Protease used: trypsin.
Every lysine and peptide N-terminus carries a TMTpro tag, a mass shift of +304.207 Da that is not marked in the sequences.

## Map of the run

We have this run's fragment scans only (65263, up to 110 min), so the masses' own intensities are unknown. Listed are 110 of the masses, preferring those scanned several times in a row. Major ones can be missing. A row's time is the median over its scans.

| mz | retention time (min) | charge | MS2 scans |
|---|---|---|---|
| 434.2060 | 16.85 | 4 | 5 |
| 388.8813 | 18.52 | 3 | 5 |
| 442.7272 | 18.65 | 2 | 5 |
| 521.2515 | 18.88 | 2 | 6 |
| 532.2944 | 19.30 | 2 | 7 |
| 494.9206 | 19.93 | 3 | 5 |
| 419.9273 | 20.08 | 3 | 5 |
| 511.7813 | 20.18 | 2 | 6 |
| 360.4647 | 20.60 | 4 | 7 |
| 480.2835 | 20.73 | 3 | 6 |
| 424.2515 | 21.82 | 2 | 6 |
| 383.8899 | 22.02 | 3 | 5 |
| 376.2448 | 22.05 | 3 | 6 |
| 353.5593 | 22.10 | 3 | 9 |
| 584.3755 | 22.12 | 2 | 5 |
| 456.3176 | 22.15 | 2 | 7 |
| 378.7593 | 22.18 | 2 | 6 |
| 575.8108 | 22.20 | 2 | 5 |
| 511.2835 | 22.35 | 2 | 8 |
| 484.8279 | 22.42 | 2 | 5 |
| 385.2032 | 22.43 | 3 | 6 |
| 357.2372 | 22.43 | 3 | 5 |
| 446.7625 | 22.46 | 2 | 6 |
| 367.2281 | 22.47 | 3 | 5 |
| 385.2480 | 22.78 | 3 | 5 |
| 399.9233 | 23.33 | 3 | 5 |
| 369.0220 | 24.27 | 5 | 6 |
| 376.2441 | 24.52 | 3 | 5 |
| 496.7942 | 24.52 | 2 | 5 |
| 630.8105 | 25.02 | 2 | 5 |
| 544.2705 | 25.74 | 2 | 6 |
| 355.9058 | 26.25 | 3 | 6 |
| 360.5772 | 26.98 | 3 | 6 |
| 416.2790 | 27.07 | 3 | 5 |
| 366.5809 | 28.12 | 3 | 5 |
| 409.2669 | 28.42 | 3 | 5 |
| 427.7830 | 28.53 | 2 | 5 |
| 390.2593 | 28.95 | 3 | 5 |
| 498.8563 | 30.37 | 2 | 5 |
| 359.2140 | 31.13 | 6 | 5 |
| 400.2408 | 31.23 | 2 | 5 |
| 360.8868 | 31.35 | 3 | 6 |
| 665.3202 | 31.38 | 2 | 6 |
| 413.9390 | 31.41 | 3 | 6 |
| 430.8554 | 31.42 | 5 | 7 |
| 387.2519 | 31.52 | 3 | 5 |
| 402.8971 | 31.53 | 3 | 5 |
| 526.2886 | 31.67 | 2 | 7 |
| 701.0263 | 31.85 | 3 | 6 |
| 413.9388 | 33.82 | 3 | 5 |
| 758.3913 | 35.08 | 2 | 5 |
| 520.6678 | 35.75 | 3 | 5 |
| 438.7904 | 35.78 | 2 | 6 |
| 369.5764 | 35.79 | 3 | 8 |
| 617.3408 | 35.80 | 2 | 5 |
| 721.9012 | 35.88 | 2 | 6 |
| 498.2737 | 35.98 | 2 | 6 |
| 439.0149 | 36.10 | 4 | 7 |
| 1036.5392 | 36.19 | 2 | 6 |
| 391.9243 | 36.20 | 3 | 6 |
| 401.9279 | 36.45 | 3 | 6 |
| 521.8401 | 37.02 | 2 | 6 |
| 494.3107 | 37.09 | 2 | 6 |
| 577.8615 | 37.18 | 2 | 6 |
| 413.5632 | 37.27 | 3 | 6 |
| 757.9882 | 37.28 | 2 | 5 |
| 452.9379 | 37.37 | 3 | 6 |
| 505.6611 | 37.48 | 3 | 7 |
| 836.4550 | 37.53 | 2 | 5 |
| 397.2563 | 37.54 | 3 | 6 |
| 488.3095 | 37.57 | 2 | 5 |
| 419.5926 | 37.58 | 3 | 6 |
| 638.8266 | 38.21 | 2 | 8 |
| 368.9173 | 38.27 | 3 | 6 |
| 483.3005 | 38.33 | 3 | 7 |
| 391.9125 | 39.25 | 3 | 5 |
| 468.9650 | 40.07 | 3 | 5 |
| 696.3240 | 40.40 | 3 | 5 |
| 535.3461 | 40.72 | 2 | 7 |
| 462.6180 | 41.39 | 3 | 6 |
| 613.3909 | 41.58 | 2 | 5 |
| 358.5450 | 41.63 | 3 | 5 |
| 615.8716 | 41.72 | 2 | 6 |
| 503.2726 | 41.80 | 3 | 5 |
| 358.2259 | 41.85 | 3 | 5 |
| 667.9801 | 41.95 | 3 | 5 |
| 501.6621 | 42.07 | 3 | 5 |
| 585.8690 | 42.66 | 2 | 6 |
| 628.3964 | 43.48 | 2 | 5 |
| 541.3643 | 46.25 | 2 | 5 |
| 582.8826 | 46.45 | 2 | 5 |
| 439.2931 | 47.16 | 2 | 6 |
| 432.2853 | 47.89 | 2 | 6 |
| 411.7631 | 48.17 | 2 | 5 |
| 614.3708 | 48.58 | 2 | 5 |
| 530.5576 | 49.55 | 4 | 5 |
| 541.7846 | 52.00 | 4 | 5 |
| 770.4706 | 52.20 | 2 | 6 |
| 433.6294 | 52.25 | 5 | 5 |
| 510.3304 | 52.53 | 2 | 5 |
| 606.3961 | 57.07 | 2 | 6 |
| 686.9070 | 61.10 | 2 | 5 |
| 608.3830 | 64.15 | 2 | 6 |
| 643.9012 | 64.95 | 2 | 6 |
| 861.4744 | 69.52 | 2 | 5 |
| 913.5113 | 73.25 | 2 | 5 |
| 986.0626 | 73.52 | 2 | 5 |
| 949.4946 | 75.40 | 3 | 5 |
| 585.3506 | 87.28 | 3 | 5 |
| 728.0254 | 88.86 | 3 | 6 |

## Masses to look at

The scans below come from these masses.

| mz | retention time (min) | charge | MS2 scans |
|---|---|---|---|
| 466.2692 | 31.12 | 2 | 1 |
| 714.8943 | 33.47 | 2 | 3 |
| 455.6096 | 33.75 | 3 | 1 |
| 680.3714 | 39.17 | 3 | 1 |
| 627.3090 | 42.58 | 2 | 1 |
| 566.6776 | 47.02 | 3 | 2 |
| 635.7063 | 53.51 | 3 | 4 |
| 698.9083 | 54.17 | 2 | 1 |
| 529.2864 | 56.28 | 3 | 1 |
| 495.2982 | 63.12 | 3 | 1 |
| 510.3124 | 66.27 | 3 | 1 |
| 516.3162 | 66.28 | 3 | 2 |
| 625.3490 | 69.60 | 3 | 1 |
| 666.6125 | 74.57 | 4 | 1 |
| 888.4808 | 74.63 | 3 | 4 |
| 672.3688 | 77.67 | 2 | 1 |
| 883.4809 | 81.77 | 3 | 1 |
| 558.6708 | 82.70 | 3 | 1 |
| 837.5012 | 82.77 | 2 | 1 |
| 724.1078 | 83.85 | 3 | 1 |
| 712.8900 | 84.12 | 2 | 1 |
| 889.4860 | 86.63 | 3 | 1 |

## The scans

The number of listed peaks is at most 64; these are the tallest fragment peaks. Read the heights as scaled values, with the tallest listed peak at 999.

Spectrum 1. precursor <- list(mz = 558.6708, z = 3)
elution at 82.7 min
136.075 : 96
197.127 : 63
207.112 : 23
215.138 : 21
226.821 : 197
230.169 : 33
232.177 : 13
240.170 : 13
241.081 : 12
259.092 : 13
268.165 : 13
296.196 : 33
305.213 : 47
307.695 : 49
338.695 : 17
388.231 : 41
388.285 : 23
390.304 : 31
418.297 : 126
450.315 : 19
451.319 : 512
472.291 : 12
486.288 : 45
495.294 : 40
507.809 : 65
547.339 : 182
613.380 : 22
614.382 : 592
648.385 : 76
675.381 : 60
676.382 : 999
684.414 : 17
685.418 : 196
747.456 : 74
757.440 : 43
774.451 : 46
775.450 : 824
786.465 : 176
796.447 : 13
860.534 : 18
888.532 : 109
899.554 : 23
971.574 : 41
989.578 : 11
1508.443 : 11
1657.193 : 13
Top hit: LEEVLTAYK, confident
Peak assignments:
| m/z | ion |
|---|---|
| 676.382 | b3 |
| 775.450 | b4 |
| 614.382 | y2 |
| 451.319 | y1 |
| 685.418 | y3 |
| 547.339 | b2 |
| 786.465 | y4 |
| 418.297 | b1 |
| 888.532 | b5 |
| 136.075 | imm(Y) |
| 648.385 | a3 |
| 747.456 | a4 |
| 197.127 | internal LT-18 |
| 307.695 | y2(2+) |
| 305.213 | cleaved tag |
| 757.440 | b4-18 |
| 971.574 | b6-18 |
| 390.304 | a1 |
| 899.554 | y5 |
| 215.138 | internal LT |
| 860.534 | a5 |
| 259.092 | internal EE |
| 241.081 | internal EE-18 |
| 989.578 | b6 |

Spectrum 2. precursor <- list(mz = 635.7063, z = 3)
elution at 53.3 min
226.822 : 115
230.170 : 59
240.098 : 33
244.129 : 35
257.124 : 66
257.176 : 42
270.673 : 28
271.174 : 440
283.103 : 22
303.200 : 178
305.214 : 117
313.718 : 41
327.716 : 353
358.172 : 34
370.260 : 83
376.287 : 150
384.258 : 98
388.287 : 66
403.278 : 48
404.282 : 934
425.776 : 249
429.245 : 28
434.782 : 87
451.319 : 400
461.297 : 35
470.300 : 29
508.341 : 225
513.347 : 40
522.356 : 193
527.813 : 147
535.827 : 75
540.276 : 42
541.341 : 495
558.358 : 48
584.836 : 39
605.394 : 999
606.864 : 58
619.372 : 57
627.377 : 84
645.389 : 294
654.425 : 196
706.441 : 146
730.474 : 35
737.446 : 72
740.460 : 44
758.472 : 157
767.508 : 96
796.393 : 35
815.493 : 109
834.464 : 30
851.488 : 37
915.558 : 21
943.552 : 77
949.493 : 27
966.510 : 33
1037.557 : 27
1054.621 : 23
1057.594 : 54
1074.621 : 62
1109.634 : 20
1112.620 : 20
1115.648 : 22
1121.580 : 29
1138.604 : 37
Top hit: VHLITADNTNAK, confident
Peak assignments:
| m/z | ion |
|---|---|
| 404.282 | b1 |
| 541.341 | b2 |
| 271.174 | b2(2+) |
| 451.319 | y1 |
| 327.716 | b3(2+) |
| 425.776 | b5-18(2+) |
| 654.425 | b3 |
| 522.356 | y2 |
| 376.287 | a1 |
| 527.813 | b7(2+) |
| 305.214 | cleaved tag |
| 384.258 | b4(2+) |
| 767.508 | b4 |
| 434.782 | b5(2+) |
| 737.446 | y4 |
| 619.372 | y3-17 |
| 513.347 | a2 |
| 584.836 | b8(2+) |
| 851.488 | y5 |
| 1138.604 | y8 |
| 461.297 | b6-18(2+) |
| 966.510 | y6 |
| 834.464 | y5-17 |
| 470.300 | b6(2+) |
| 1121.580 | y8-17 |
| 949.493 | y6-17 |
| 1037.557 | y7 |
| 1054.621 | b7 |

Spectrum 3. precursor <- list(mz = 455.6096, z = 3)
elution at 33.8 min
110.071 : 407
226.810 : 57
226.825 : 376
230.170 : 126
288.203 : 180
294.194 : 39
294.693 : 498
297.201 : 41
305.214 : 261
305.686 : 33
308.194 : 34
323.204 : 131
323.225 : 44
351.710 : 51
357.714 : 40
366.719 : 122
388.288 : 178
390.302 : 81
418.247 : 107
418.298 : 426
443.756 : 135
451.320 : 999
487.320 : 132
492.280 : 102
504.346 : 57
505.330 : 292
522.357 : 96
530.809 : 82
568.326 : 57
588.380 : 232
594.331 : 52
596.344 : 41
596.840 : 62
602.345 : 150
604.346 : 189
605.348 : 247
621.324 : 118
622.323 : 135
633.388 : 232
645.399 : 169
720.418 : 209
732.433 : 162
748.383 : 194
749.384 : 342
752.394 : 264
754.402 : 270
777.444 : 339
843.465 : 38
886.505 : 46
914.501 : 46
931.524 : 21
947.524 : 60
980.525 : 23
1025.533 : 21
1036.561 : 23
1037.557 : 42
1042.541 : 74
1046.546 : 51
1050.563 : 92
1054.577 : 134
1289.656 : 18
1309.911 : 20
Top hit: LSQSGHK, confident
Peak assignments:
| m/z | ion |
|---|---|
| 451.320 | y1 |
| 294.693 | y2(2+) |
| 418.298 | b1 |
| 110.071 | imm(H) |
| 777.444 | b5 |
| 505.330 | b2 |
| 305.214 | cleaved tag |
| 588.380 | y2 |
| 633.388 | b3 |
| 720.418 | b4 |
| 645.399 | y3 |
| 732.433 | y4 |
| 487.320 | b2-18 |
| 323.204 | y3(2+) |
| 366.719 | y4(2+) |
| 390.302 | a1 |
| 947.524 | y6 |
| 914.501 | b6 |
| 886.505 | a6 |
| 357.714 | y4-18(2+) |
| 843.465 | y5-17 |

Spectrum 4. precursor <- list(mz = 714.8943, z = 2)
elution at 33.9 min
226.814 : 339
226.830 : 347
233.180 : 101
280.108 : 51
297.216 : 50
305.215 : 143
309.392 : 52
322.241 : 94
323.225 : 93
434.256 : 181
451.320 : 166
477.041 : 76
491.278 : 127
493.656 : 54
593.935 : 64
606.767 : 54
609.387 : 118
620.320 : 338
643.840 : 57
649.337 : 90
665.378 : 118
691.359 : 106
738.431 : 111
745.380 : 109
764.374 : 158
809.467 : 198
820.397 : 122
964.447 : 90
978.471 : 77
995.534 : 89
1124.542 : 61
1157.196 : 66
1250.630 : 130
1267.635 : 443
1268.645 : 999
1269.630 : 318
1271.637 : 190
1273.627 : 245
Top hit: EADAEGTK, confident
Peak assignments:
| m/z | ion |
|---|---|
| 620.320 | b3 |
| 809.467 | y5 |
| 434.256 | b1 |
| 451.320 | y1 |
| 305.215 | cleaved tag |
| 820.397 | b5 |
| 609.387 | y3 |
| 738.431 | y4 |
| 691.359 | b4 |
| 995.534 | y7 |
| 978.471 | b7 |

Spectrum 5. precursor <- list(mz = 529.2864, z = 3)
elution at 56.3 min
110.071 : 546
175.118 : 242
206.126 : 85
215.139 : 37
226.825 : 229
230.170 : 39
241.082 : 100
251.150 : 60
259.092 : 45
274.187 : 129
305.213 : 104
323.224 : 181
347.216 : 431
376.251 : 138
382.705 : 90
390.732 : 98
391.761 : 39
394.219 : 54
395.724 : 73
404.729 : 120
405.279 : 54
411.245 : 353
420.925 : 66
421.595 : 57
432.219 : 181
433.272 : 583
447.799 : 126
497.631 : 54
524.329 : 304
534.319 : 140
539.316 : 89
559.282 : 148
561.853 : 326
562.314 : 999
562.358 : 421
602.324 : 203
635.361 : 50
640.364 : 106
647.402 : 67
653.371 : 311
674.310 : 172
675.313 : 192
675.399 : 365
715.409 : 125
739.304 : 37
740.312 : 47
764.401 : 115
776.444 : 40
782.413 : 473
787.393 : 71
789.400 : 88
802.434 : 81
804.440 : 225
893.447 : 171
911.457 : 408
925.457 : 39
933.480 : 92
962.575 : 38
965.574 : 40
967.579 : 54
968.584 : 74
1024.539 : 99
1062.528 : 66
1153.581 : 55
Top hit: QELEEELHVR, confident
Peak assignments:
| m/z | ion |
|---|---|
| 562.314 | b2 |
| 433.272 | b1 |
| 110.071 | imm(H) |
| 782.413 | y6 |
| 911.457 | y7 |
| 675.399 | b3 |
| 411.245 | y3 |
| 653.371 | y5 |
| 524.329 | y4 |
| 175.118 | y1 |
| 804.440 | b4 |
| 893.447 | y7-18 |
| 534.319 | a2 |
| 274.187 | y2 |
| 764.401 | y6-18 |
| 305.213 | cleaved tag |
| 241.082 | internal EE-18 |
| 1024.539 | y8 |
| 933.480 | b5 |
| 382.705 | y6-18(2+) |
| 206.126 | y3(2+) |
| 647.402 | a3 |
| 1062.528 | b6 |
| 251.150 | internal LH |
| 1153.581 | y9 |
| 405.279 | a1 |
| 394.219 | y3-17 |
| 635.361 | y5-18 |
| 259.092 | internal EE |
| 776.444 | a4 |

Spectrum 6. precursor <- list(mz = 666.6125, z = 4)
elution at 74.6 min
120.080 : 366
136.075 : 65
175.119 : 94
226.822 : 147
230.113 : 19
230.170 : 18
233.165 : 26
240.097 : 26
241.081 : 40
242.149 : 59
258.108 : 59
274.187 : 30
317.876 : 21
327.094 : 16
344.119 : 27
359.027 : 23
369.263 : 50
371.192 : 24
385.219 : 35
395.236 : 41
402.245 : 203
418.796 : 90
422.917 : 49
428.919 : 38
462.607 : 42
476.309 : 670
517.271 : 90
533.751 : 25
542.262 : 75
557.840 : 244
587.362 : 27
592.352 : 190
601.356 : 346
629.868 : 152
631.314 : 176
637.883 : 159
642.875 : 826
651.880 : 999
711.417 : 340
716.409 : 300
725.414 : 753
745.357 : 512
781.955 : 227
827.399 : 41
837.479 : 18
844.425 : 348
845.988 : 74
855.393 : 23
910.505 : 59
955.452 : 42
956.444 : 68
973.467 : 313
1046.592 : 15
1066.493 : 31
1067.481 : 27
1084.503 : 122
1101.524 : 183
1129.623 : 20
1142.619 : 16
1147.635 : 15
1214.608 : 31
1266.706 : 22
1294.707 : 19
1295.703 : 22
Top hit: KVDYSTFLQEVNNDQVR, confident
Peak assignments:
| m/z | ion |
|---|---|
| 651.880 | b6(2+) |
| 642.875 | b6-18(2+) |
| 725.414 | b7(2+) |
| 476.309 | b3(2+) |
| 745.357 | y6 |
| 120.080 | imm(F) |
| 844.425 | y7 |
| 601.356 | b5(2+) |
| 973.467 | y8 |
| 716.409 | b7-18(2+) |
| 557.840 | b4(2+) |
| 781.955 | b8(2+) |
| 402.245 | y3 |
| 592.352 | b5-18(2+) |
| 1101.524 | y9 |
| 631.314 | y5 |
| 1084.503 | y9-17 |
| 175.119 | y1 |
| 418.796 | b2(2+) |
| 517.271 | y4 |
| 542.262 | y9-18(2+) |
| 845.988 | b9(2+) |
| 956.444 | y8-17 |
| 136.075 | imm(Y) |
| 242.149 | internal LQ |
| 910.505 | b10(2+) |
| 258.108 | internal QE |
| 369.263 | b1(2+) |
| 955.452 | y8-18 |
| 827.399 | y7-17 |
| 385.219 | y3-17 |
| 1214.608 | y10 |
| 274.187 | y2 |
| 344.119 | internal NND |
| 240.097 | internal QE-18 |
| 371.192 | internal LQE |
| 230.113 | internal QE-28 |
| 837.479 | b9-17(2+) |

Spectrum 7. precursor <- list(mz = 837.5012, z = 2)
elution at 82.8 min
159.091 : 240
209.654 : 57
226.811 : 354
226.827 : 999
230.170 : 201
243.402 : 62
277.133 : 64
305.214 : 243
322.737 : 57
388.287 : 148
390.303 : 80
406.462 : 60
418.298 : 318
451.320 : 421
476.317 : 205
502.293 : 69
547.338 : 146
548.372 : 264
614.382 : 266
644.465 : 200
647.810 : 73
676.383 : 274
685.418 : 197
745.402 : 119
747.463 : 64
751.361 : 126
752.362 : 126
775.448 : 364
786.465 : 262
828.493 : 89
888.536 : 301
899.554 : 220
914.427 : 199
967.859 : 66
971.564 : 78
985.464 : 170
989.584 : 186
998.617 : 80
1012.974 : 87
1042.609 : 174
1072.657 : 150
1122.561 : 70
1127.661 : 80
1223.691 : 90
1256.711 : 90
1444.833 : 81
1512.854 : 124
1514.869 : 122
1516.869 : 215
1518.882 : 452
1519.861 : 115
Same neutral mass as scan 1, at another charge and at about the same time. Shared peaks include that scan's b4, b5, b6, y1, y2, y3, y4 and y5.
Top hit: LEEVLTAYK, confident
Peak assignments:
| m/z | ion |
|---|---|
| 451.320 | y1 |
| 775.448 | b4 |
| 418.298 | b1 |
| 888.536 | b5 |
| 676.383 | b3 |
| 614.382 | y2 |
| 786.465 | y4 |
| 305.214 | cleaved tag |
| 899.554 | y5 |
| 685.418 | y3 |
| 989.584 | b6 |
| 1042.609 | b7-18 |
| 547.338 | b2 |
| 1256.711 | y8 |
| 1223.691 | b8 |
| 828.493 | prec-18(2+) |
| 998.617 | y6 |
| 1127.661 | y7 |
| 390.303 | a1 |
| 971.564 | b6-18 |

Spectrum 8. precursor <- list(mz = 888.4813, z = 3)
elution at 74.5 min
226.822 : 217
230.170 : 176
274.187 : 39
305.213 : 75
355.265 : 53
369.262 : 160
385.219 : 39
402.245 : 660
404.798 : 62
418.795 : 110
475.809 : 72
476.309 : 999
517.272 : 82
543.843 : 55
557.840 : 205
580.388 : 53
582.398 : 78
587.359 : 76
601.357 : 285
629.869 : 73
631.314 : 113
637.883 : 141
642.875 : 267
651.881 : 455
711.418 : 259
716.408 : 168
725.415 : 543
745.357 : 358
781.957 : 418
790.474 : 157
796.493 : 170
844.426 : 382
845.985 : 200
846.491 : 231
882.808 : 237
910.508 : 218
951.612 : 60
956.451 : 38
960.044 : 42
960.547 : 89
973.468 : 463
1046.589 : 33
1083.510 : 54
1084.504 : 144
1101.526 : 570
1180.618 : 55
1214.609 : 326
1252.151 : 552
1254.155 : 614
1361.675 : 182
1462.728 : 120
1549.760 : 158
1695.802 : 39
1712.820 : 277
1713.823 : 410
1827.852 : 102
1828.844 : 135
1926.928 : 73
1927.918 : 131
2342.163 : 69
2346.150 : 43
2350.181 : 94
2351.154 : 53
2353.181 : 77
The same neutral mass as scan 6, in a different charge state and at about the same time. Recurring here: scan 6's y3, y4, y5, y6, y7, y8, y9 and y10.
Top hit: KVDYSTFLQEVNNDQVR, confident
Peak assignments:
| m/z | ion |
|---|---|
| 476.309 | b3(2+) |
| 402.245 | y3 |
| 1101.526 | y9 |
| 725.415 | b7(2+) |
| 973.468 | y8 |
| 651.881 | b6(2+) |
| 781.957 | b8(2+) |
| 1713.823 | y14 iso1 |
| 844.426 | y7 |
| 745.357 | y6 |
| 1214.609 | y10 |
| 601.357 | b5(2+) |
| 1712.820 | y14 |
| 642.875 | b6-18(2+) |
| 882.808 | prec-17(3+) |
| 846.491 | b9(2+) iso1 |
| 910.508 | b10(2+) |
| 557.840 | b4(2+) |
| 845.985 | b9(2+) |
| 1361.675 | y11 |
| 716.408 | b7-18(2+) |
| 369.262 | b1(2+) |
| 1549.760 | y13 |
| 1084.504 | y9-17 |
| 1828.844 | y15 iso1 |
| 1927.918 | y16 iso1 |
| 1462.728 | y12 |
| 631.314 | y5 |
| 418.795 | b2(2+) |
| 1827.852 | y15 |
| 960.547 | b11(2+) iso1 |
| 517.272 | y4 |
| 305.213 | cleaved tag |
| 1926.928 | y16 |
| 951.612 | b3 |
| 1083.510 | y9-18 |
| 960.044 | b11(2+) |
| 1695.802 | y14-17 |
| 385.219 | y3-17 |
| 274.187 | y2 |
| 956.451 | y8-17 |

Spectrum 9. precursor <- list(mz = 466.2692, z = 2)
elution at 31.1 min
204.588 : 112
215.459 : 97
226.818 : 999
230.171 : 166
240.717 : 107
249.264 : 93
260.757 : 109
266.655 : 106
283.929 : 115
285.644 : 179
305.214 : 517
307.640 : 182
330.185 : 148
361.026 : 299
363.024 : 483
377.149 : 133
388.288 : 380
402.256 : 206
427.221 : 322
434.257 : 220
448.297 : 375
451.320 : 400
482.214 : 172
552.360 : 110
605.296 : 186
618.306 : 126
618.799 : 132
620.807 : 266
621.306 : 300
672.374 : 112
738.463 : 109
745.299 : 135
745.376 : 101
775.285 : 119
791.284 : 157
Top hit: not identified

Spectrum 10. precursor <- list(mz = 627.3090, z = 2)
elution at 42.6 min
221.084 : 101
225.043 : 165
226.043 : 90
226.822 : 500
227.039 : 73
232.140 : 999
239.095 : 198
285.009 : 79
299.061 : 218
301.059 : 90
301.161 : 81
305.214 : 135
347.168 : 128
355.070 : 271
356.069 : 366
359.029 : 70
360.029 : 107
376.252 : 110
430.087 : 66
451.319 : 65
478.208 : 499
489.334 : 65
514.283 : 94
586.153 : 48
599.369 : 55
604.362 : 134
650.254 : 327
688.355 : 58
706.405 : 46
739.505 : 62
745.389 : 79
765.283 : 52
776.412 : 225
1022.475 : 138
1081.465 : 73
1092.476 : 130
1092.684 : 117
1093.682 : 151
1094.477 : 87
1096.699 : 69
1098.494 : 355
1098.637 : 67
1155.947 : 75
Top hit: ALDGDMN(deam)GR, confident
Peak assignments:
| m/z | ion |
|---|---|
| 232.140 | y2 |
| 478.208 | y4 |
| 650.254 | y6 |
| 776.412 | b5 |
| 1022.475 | b7 |
| 305.214 | cleaved tag |
| 604.362 | b3 |
| 347.168 | y3 |
| 376.252 | b1 |
| 489.334 | b2 |
| 765.283 | y7 |

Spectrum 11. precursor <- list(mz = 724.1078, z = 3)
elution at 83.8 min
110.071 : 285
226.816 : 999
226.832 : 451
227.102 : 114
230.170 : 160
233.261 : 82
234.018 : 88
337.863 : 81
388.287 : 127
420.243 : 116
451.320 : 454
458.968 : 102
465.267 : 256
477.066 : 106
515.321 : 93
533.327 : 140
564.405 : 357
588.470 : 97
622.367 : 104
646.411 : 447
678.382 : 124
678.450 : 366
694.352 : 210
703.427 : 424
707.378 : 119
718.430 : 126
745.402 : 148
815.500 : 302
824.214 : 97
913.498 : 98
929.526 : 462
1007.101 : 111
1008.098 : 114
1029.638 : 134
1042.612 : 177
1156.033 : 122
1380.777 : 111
Top hit: DIIGPELVTLHNLK, confident
Peak assignments:
| m/z | ion |
|---|---|
| 929.526 | b6 |
| 451.320 | y1 |
| 646.411 | b3 |
| 703.427 | b4 |
| 678.450 | y3 |
| 564.405 | y2 |
| 815.500 | y4 |
| 110.071 | imm(H) |
| 1042.612 | b7 |
| 533.327 | b2 |
| 1029.638 | y6 |
| 718.430 | prec-17(3+) |
| 420.243 | b1 |
| 227.102 | internal PE |
| 515.321 | y6(2+) |

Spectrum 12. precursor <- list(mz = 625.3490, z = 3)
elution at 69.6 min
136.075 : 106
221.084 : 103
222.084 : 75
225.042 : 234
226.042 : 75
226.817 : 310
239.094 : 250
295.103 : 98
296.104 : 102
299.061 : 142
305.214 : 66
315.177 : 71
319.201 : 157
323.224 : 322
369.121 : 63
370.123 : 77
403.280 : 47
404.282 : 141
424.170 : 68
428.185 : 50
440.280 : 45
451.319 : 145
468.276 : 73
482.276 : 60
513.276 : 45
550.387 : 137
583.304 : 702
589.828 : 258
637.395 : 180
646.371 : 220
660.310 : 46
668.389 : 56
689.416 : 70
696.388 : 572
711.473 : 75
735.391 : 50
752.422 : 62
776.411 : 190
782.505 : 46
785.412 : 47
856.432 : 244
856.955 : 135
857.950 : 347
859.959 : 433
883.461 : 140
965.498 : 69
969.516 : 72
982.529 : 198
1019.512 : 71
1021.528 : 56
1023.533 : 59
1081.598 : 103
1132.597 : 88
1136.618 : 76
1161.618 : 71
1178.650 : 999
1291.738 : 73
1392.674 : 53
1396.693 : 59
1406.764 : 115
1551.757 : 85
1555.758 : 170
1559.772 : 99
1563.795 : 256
Top hit: no reliable match

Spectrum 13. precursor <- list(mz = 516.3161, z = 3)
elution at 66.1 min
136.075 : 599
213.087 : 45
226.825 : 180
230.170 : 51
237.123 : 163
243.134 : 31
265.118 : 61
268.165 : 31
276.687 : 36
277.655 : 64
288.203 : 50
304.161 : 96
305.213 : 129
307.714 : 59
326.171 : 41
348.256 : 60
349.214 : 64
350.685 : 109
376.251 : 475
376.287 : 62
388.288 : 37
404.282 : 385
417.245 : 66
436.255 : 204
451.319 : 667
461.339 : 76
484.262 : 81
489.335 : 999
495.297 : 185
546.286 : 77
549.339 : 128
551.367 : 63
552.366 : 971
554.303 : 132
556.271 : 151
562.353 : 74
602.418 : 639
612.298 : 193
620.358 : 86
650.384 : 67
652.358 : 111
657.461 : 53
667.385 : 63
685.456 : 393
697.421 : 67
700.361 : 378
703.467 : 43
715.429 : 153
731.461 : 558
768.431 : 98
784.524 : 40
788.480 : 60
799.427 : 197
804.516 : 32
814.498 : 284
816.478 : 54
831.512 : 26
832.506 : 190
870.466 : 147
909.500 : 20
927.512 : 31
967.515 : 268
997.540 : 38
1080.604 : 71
Top hit: AILETYTK, confident
Peak assignments:
| m/z | ion |
|---|---|
| 489.335 | b2 |
| 552.366 | y2 |
| 451.319 | y1 |
| 602.418 | b3 |
| 136.075 | imm(Y) |
| 731.461 | b4 |
| 376.251 | b1 |
| 814.498 | b5-18 |
| 832.506 | b5 |
| 237.123 | internal TY-28 |
| 715.429 | y3 |
| 305.213 | cleaved tag |
| 461.339 | a2 |
| 697.421 | y3-18 |
| 349.214 | y3-18(2+) |
| 265.118 | internal TY |
| 348.256 | a1 |
| 816.478 | y4 |
| 703.467 | a4 |
| 276.687 | y2(2+) |
| 804.516 | a5 |
| 243.134 | internal LE |
| 927.512 | y5-18 |

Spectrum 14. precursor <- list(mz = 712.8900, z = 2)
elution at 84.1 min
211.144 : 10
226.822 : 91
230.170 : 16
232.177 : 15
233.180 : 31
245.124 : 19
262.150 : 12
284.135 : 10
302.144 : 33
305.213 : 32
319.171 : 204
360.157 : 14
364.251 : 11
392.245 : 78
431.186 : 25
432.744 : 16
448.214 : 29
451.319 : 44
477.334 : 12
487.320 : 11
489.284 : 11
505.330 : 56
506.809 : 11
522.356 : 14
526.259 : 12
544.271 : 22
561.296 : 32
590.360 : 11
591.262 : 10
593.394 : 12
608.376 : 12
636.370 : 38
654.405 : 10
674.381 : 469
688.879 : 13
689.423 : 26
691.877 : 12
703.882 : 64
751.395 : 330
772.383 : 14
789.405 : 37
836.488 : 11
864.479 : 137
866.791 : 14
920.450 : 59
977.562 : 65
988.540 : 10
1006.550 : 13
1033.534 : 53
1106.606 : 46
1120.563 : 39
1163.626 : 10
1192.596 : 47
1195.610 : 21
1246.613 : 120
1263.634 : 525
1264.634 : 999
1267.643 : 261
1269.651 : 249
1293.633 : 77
Top hit: SIMDILEGSR, confident
Peak assignments:
| m/z | ion |
|---|---|
| 674.381 | y6 |
| 751.395 | b4 |
| 319.171 | y3 |
| 864.479 | b5 |
| 392.245 | b1 |
| 977.562 | b6 |
| 703.882 | prec-18(2+) |
| 920.450 | y8 |
| 505.330 | b2 |
| 1033.534 | y9 |
| 1106.606 | b7 |
| 636.370 | b3 |
| 789.405 | y7 |
| 302.144 | y3-17 |
| 561.296 | y5 |
| 305.213 | cleaved tag |
| 448.214 | y4 |
| 431.186 | y4-17 |
| 544.271 | y5-17 |
| 245.124 | y2-17 |
| 772.383 | y7-17 |
| 360.157 | internal IMD |
| 262.150 | y2 |
| 608.376 | a3 |
| 477.334 | a2 |
| 836.488 | a5 |
| 364.251 | a1 |
| 487.320 | b2-18 |
| 1163.626 | b8 |

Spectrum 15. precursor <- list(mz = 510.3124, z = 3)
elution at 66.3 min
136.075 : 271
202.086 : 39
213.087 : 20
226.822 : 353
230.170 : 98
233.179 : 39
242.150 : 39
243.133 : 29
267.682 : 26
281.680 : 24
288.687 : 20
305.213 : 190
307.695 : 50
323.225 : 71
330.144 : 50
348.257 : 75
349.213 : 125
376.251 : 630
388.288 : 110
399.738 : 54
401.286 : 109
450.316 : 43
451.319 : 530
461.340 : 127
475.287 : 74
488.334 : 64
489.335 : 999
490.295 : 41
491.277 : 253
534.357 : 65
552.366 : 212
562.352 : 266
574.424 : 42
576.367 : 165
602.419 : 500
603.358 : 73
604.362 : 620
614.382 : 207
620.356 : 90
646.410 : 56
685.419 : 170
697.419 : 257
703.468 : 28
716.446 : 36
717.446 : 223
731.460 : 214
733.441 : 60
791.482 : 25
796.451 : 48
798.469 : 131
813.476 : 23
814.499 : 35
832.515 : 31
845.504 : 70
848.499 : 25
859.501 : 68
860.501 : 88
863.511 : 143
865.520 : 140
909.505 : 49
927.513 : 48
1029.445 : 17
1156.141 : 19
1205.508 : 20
Compared with scan 13, this peptide measures about 18.01 Da lighter. Recurring here: scan 13's b1, b2, b3, b4, b5 and y1. Shifted by that mass, divided by the ion's charge: that scan's y2 to 534.357, y2(2+) to 267.682, y3 to 697.419, y4 to 798.469.
Top hit: AILETYT(-h2o)K, likely
Peak assignments:
| m/z | ion |
|---|---|
| 489.335 | b2 |
| 376.251 | b1 |
| 451.319 | y1 |
| 602.419 | b3 |
| 136.075 | imm(Y) |
| 697.419 | y3 |
| 731.460 | b4 |
| 305.213 | cleaved tag |
| 798.469 | y4 |
| 461.340 | a2 |
| 349.213 | y3(2+) |
| 348.257 | a1 |
| 534.357 | y2 |
| 399.738 | y4(2+) |
| 909.505 | y5-18 |
| 927.513 | y5 |
| 574.424 | a3 |
| 814.499 | b5-18 |
| 832.515 | b5 |
| 243.133 | internal LE |
| 703.468 | a4 |
| 267.682 | y2(2+) |

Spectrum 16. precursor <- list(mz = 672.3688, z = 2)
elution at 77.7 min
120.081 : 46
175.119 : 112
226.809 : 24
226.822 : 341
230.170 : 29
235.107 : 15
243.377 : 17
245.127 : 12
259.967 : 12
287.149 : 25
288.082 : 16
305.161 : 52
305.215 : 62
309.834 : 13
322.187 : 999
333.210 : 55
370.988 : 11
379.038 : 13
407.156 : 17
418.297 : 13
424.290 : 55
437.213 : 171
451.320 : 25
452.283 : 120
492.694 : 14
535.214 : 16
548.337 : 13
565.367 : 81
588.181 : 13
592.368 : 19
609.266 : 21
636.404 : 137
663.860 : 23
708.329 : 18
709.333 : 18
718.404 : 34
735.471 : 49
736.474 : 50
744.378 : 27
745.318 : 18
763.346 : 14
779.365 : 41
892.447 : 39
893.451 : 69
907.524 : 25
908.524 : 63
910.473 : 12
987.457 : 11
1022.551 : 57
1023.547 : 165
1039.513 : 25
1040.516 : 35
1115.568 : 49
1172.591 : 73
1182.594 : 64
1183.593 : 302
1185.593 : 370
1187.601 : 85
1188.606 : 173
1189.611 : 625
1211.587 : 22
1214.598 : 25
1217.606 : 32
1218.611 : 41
Top hit: FLAVGDDFR, confident
Peak assignments:
| m/z | ion |
|---|---|
| 322.187 | y2 |
| 437.213 | y3 |
| 636.404 | b3 |
| 452.283 | b1 |
| 175.119 | y1 |
| 565.367 | b2 |
| 305.215 | cleaved tag |
| 1022.551 | b7 |
| 424.290 | a1 |
| 305.161 | y2-17 |
| 735.471 | b4 |
| 120.081 | imm(F) |
| 779.365 | y7 |
| 892.447 | y8 |
| 907.524 | b6 |
| 663.860 | prec-17(2+) |
| 609.266 | y5 |
| 708.329 | y6 |
| 535.214 | y4-17 |
| 288.082 | internal GDD |

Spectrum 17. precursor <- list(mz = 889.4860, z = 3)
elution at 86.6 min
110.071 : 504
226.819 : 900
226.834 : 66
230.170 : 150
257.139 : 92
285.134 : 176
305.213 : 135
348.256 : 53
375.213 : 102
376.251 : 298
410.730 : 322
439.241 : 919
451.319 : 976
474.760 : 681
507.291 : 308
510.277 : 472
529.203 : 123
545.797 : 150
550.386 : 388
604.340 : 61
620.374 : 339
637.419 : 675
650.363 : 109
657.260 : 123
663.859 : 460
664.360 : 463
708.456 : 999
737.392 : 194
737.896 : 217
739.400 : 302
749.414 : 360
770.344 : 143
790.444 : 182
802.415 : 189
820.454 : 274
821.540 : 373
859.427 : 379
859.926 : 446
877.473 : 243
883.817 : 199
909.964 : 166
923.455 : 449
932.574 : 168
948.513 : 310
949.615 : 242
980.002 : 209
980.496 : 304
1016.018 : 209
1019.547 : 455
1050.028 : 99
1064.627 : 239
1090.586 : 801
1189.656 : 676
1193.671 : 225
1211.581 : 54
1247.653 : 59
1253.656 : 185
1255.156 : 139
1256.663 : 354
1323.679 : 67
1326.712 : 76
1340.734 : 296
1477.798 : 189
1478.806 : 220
Top hit: AMIEAGAAAVHFEDQLASVK, confident
Peak assignments:
| m/z | ion |
|---|---|
| 708.456 | y4 |
| 451.319 | y1 |
| 1090.586 | b9 |
| 1189.656 | b10 |
| 637.419 | y3 |
| 110.071 | imm(H) |
| 664.360 | b11(2+) iso1 |
| 663.859 | b11(2+) |
| 1019.547 | b8 |
| 923.455 | b15(2+) |
| 859.926 | b14(2+) iso1 |
| 550.386 | y2 |
| 859.427 | b14(2+) |
| 821.540 | y5 |
| 749.414 | b4 |
| 620.374 | b3 |
| 948.513 | b7 |
| 507.291 | b2 |
| 980.496 | b16(2+) iso1 |
| 739.400 | y10(2+) |
| 376.251 | b1 |
| 1340.734 | y9 |
| 820.454 | b5 |
| 877.473 | b6 |
| 1064.627 | y7 |
| 1193.671 | y8 |
| 1478.806 | y10 iso1 |
| 737.896 | b12(2+) iso1 |
| 980.002 | b16(2+) |
| 883.817 | prec-17(3+) |
| 737.392 | b12(2+) |
| 1477.798 | y10 |
| 285.134 | internal HF |
| 932.574 | y6-17 |
| 305.213 | cleaved tag |
| 529.203 | internal HFED |
| 1050.028 | b18-18(2+) |
| 257.139 | internal HF-28 |
| 1326.712 | b11 |
| 348.256 | a1 |

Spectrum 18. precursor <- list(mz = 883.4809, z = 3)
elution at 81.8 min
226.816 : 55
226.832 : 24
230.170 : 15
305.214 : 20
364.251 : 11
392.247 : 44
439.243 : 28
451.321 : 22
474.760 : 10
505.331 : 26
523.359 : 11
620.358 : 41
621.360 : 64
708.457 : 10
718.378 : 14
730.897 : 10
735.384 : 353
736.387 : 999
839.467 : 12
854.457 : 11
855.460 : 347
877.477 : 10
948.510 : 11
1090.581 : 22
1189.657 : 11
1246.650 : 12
Top hit: AMIEAGAAAVHFED(-h2o)QLASVK, unlikely or AMIEAGAAAVHFE(-h2o)DQLASVK, unlikely
The fragments leave the site open.
Peak assignments (best match):
| m/z | ion |
|---|---|
| 451.321 | y1 |
| 1090.581 | b9 |
| 305.214 | cleaved tag |
| 1189.657 | b10 |
| 948.510 | b7 |
| 708.457 | y4 |
| 877.477 | b6 |

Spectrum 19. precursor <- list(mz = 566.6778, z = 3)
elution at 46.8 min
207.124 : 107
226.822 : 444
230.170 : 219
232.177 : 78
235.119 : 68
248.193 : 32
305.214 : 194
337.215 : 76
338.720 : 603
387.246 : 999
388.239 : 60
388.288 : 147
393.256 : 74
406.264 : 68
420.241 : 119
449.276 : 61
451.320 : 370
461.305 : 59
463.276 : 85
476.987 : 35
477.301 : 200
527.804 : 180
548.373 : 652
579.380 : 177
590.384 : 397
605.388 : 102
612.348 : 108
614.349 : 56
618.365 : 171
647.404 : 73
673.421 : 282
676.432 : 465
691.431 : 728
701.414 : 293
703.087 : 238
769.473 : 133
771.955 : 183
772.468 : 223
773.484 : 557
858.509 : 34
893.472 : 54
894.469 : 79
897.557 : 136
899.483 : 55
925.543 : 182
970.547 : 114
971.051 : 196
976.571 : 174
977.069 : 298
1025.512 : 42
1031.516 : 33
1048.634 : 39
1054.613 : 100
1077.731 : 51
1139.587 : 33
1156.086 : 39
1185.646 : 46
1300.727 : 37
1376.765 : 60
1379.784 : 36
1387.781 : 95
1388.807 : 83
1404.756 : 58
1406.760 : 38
Top hit: TALTPHPPQK, confident
Peak assignments:
| m/z | ion |
|---|---|
| 387.246 | y4(2+) |
| 691.431 | b4 |
| 338.720 | y3(2+) |
| 773.484 | y4 |
| 676.432 | y3 |
| 590.384 | b3 |
| 451.320 | y1 |
| 673.421 | b4-18 |
| 477.301 | b2 |
| 305.214 | cleaved tag |
| 925.543 | b6 |
| 579.380 | y2 |
| 207.124 | internal PH-28 |
| 463.276 | b6(2+) |
| 406.264 | b1 |
| 235.119 | internal PH |

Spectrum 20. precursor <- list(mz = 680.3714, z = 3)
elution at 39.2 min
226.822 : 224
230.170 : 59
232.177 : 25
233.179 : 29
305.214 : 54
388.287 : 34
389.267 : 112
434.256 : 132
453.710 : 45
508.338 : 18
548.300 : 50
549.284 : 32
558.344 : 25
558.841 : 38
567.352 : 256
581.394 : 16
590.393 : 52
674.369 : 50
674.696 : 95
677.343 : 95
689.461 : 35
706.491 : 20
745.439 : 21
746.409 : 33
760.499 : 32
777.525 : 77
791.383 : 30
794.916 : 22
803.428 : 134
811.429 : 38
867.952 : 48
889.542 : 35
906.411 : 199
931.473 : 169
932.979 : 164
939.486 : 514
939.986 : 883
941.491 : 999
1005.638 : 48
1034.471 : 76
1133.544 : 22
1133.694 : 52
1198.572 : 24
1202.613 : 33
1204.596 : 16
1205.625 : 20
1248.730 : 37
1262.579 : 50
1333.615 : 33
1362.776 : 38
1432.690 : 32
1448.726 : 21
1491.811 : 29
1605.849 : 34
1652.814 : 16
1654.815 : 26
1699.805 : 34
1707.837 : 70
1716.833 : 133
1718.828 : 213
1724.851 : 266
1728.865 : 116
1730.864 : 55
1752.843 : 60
Top hit: ENENDQVEAVKR, confident
Peak assignments:
| m/z | ion |
|---|---|
| 567.352 | y7(2+) |
| 906.411 | b5 |
| 803.428 | y11(2+) |
| 434.256 | b1 |
| 389.267 | y4(2+) |
| 677.343 | b3 |
| 674.696 | prec-17(3+) |
| 777.525 | y4 |
| 1034.471 | b6 |
| 305.214 | cleaved tag |
| 590.393 | y2-17 |
| 1133.694 | y7 |
| 1262.579 | b8 |
| 548.300 | b2 |
| 674.369 | prec-18(3+) |
| 1005.638 | y6 |
| 1362.776 | y9 |
| 558.841 | y7-17(2+) |
| 1248.730 | y8 |
| 889.542 | y5-17 |
| 689.461 | y3-17 |
| 1605.849 | y11 |
| 1333.615 | b9 |
| 746.409 | y10(2+) |
| 1432.690 | b10 |
| 760.499 | y4-17 |
| 791.383 | b4 |
| 1491.811 | y10 |
| 558.344 | y7-18(2+) |
| 1133.544 | b7 |
| 794.916 | y11-17(2+) |
| 706.491 | y3 |

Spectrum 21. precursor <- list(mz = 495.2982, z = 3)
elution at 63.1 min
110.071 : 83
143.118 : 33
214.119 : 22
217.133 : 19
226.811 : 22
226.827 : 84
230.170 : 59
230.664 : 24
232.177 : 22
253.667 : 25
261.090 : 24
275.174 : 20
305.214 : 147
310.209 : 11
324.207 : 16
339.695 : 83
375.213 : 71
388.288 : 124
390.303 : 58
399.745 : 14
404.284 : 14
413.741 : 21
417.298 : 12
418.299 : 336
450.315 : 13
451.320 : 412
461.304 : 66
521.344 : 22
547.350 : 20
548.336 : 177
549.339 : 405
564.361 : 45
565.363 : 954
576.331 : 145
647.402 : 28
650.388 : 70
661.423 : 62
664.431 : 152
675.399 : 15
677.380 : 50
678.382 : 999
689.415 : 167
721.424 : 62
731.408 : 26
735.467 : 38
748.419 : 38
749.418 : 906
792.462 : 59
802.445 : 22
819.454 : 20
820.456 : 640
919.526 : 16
Top hit: LMEAAVNK, confident
Peak assignments:
| m/z | ion |
|---|---|
| 678.382 | b3 |
| 565.363 | y2 |
| 749.418 | b4 |
| 820.456 | b5 |
| 451.320 | y1 |
| 549.339 | b2 |
| 418.299 | b1 |
| 548.336 | y2-17 |
| 664.431 | y3 |
| 305.214 | cleaved tag |
| 650.388 | a3 |
| 721.424 | a4 |
| 792.462 | a5 |
| 390.303 | a1 |
| 735.467 | y4 |
| 647.402 | y3-17 |
| 731.408 | b4-18 |
| 261.090 | internal ME |
| 802.445 | b5-18 |
| 214.119 | internal VN |
| 521.344 | a2 |
| 547.350 | y2-18 |
| 324.207 | y3-17(2+) |
| 919.526 | b6 |

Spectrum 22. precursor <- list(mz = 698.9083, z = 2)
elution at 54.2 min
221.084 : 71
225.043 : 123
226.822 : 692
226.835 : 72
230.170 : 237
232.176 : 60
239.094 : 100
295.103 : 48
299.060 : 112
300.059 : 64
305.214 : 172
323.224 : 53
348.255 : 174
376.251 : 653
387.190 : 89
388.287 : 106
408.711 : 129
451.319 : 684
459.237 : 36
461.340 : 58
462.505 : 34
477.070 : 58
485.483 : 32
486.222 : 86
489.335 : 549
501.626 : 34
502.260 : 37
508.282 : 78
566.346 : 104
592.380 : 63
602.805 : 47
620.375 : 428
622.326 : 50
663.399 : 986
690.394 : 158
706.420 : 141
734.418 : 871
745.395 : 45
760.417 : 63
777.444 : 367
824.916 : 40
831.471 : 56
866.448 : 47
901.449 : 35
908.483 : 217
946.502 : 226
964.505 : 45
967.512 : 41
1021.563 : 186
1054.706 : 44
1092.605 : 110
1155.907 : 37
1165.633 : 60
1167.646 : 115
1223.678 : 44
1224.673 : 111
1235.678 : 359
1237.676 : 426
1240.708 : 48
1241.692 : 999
Top hit: ALMNPDK, confident
Peak assignments:
| m/z | ion |
|---|---|
| 663.399 | y3 |
| 734.418 | b4 |
| 451.319 | y1 |
| 376.251 | b1 |
| 489.335 | b2 |
| 620.375 | b3 |
| 777.444 | y4 |
| 946.502 | b6 |
| 908.483 | y5 |
| 1021.563 | y6 |
| 348.255 | a1 |
| 305.214 | cleaved tag |
| 690.394 | prec-17(2+) |
| 706.420 | a4 |
| 566.346 | y2 |
| 592.380 | a3 |
| 760.417 | y4-17 |
| 461.340 | a2 |
| 831.471 | b5 |

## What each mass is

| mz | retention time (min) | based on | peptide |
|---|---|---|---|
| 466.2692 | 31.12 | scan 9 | unassigned |
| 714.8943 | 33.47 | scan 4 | EADAEGTK |
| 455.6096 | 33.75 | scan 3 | LSQSGHK |
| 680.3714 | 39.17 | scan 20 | ENENDQVEAVKR |
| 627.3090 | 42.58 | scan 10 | ALDGDMN(deam)GR |
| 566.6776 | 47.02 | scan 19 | TALTPHPPQK |
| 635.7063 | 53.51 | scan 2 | VHLITADNTNAK |
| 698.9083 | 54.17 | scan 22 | ALMNPDK |
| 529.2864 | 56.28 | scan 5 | QELEEELHVR |
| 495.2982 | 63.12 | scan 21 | LMEAAVNK |
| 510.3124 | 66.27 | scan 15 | AILETYT(-h2o)K (uncertain) |
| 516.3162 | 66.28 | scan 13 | AILETYTK |
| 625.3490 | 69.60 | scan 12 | unassigned |
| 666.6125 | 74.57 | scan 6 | KVDYSTFLQEVNNDQVR |
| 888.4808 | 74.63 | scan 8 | KVDYSTFLQEVNNDQVR |
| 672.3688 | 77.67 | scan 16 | FLAVGDDFR |
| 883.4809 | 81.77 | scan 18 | AMIEAGAAAVHFED(-h2o)QLASVK (only a guess) |
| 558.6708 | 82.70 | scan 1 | LEEVLTAYK |
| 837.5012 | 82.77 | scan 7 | LEEVLTAYK |
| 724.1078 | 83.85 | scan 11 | DIIGPELVTLHNLK |
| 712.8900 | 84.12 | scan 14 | SIMDILEGSR |
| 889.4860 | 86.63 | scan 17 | AMIEAGAAAVHFEDQLASVK |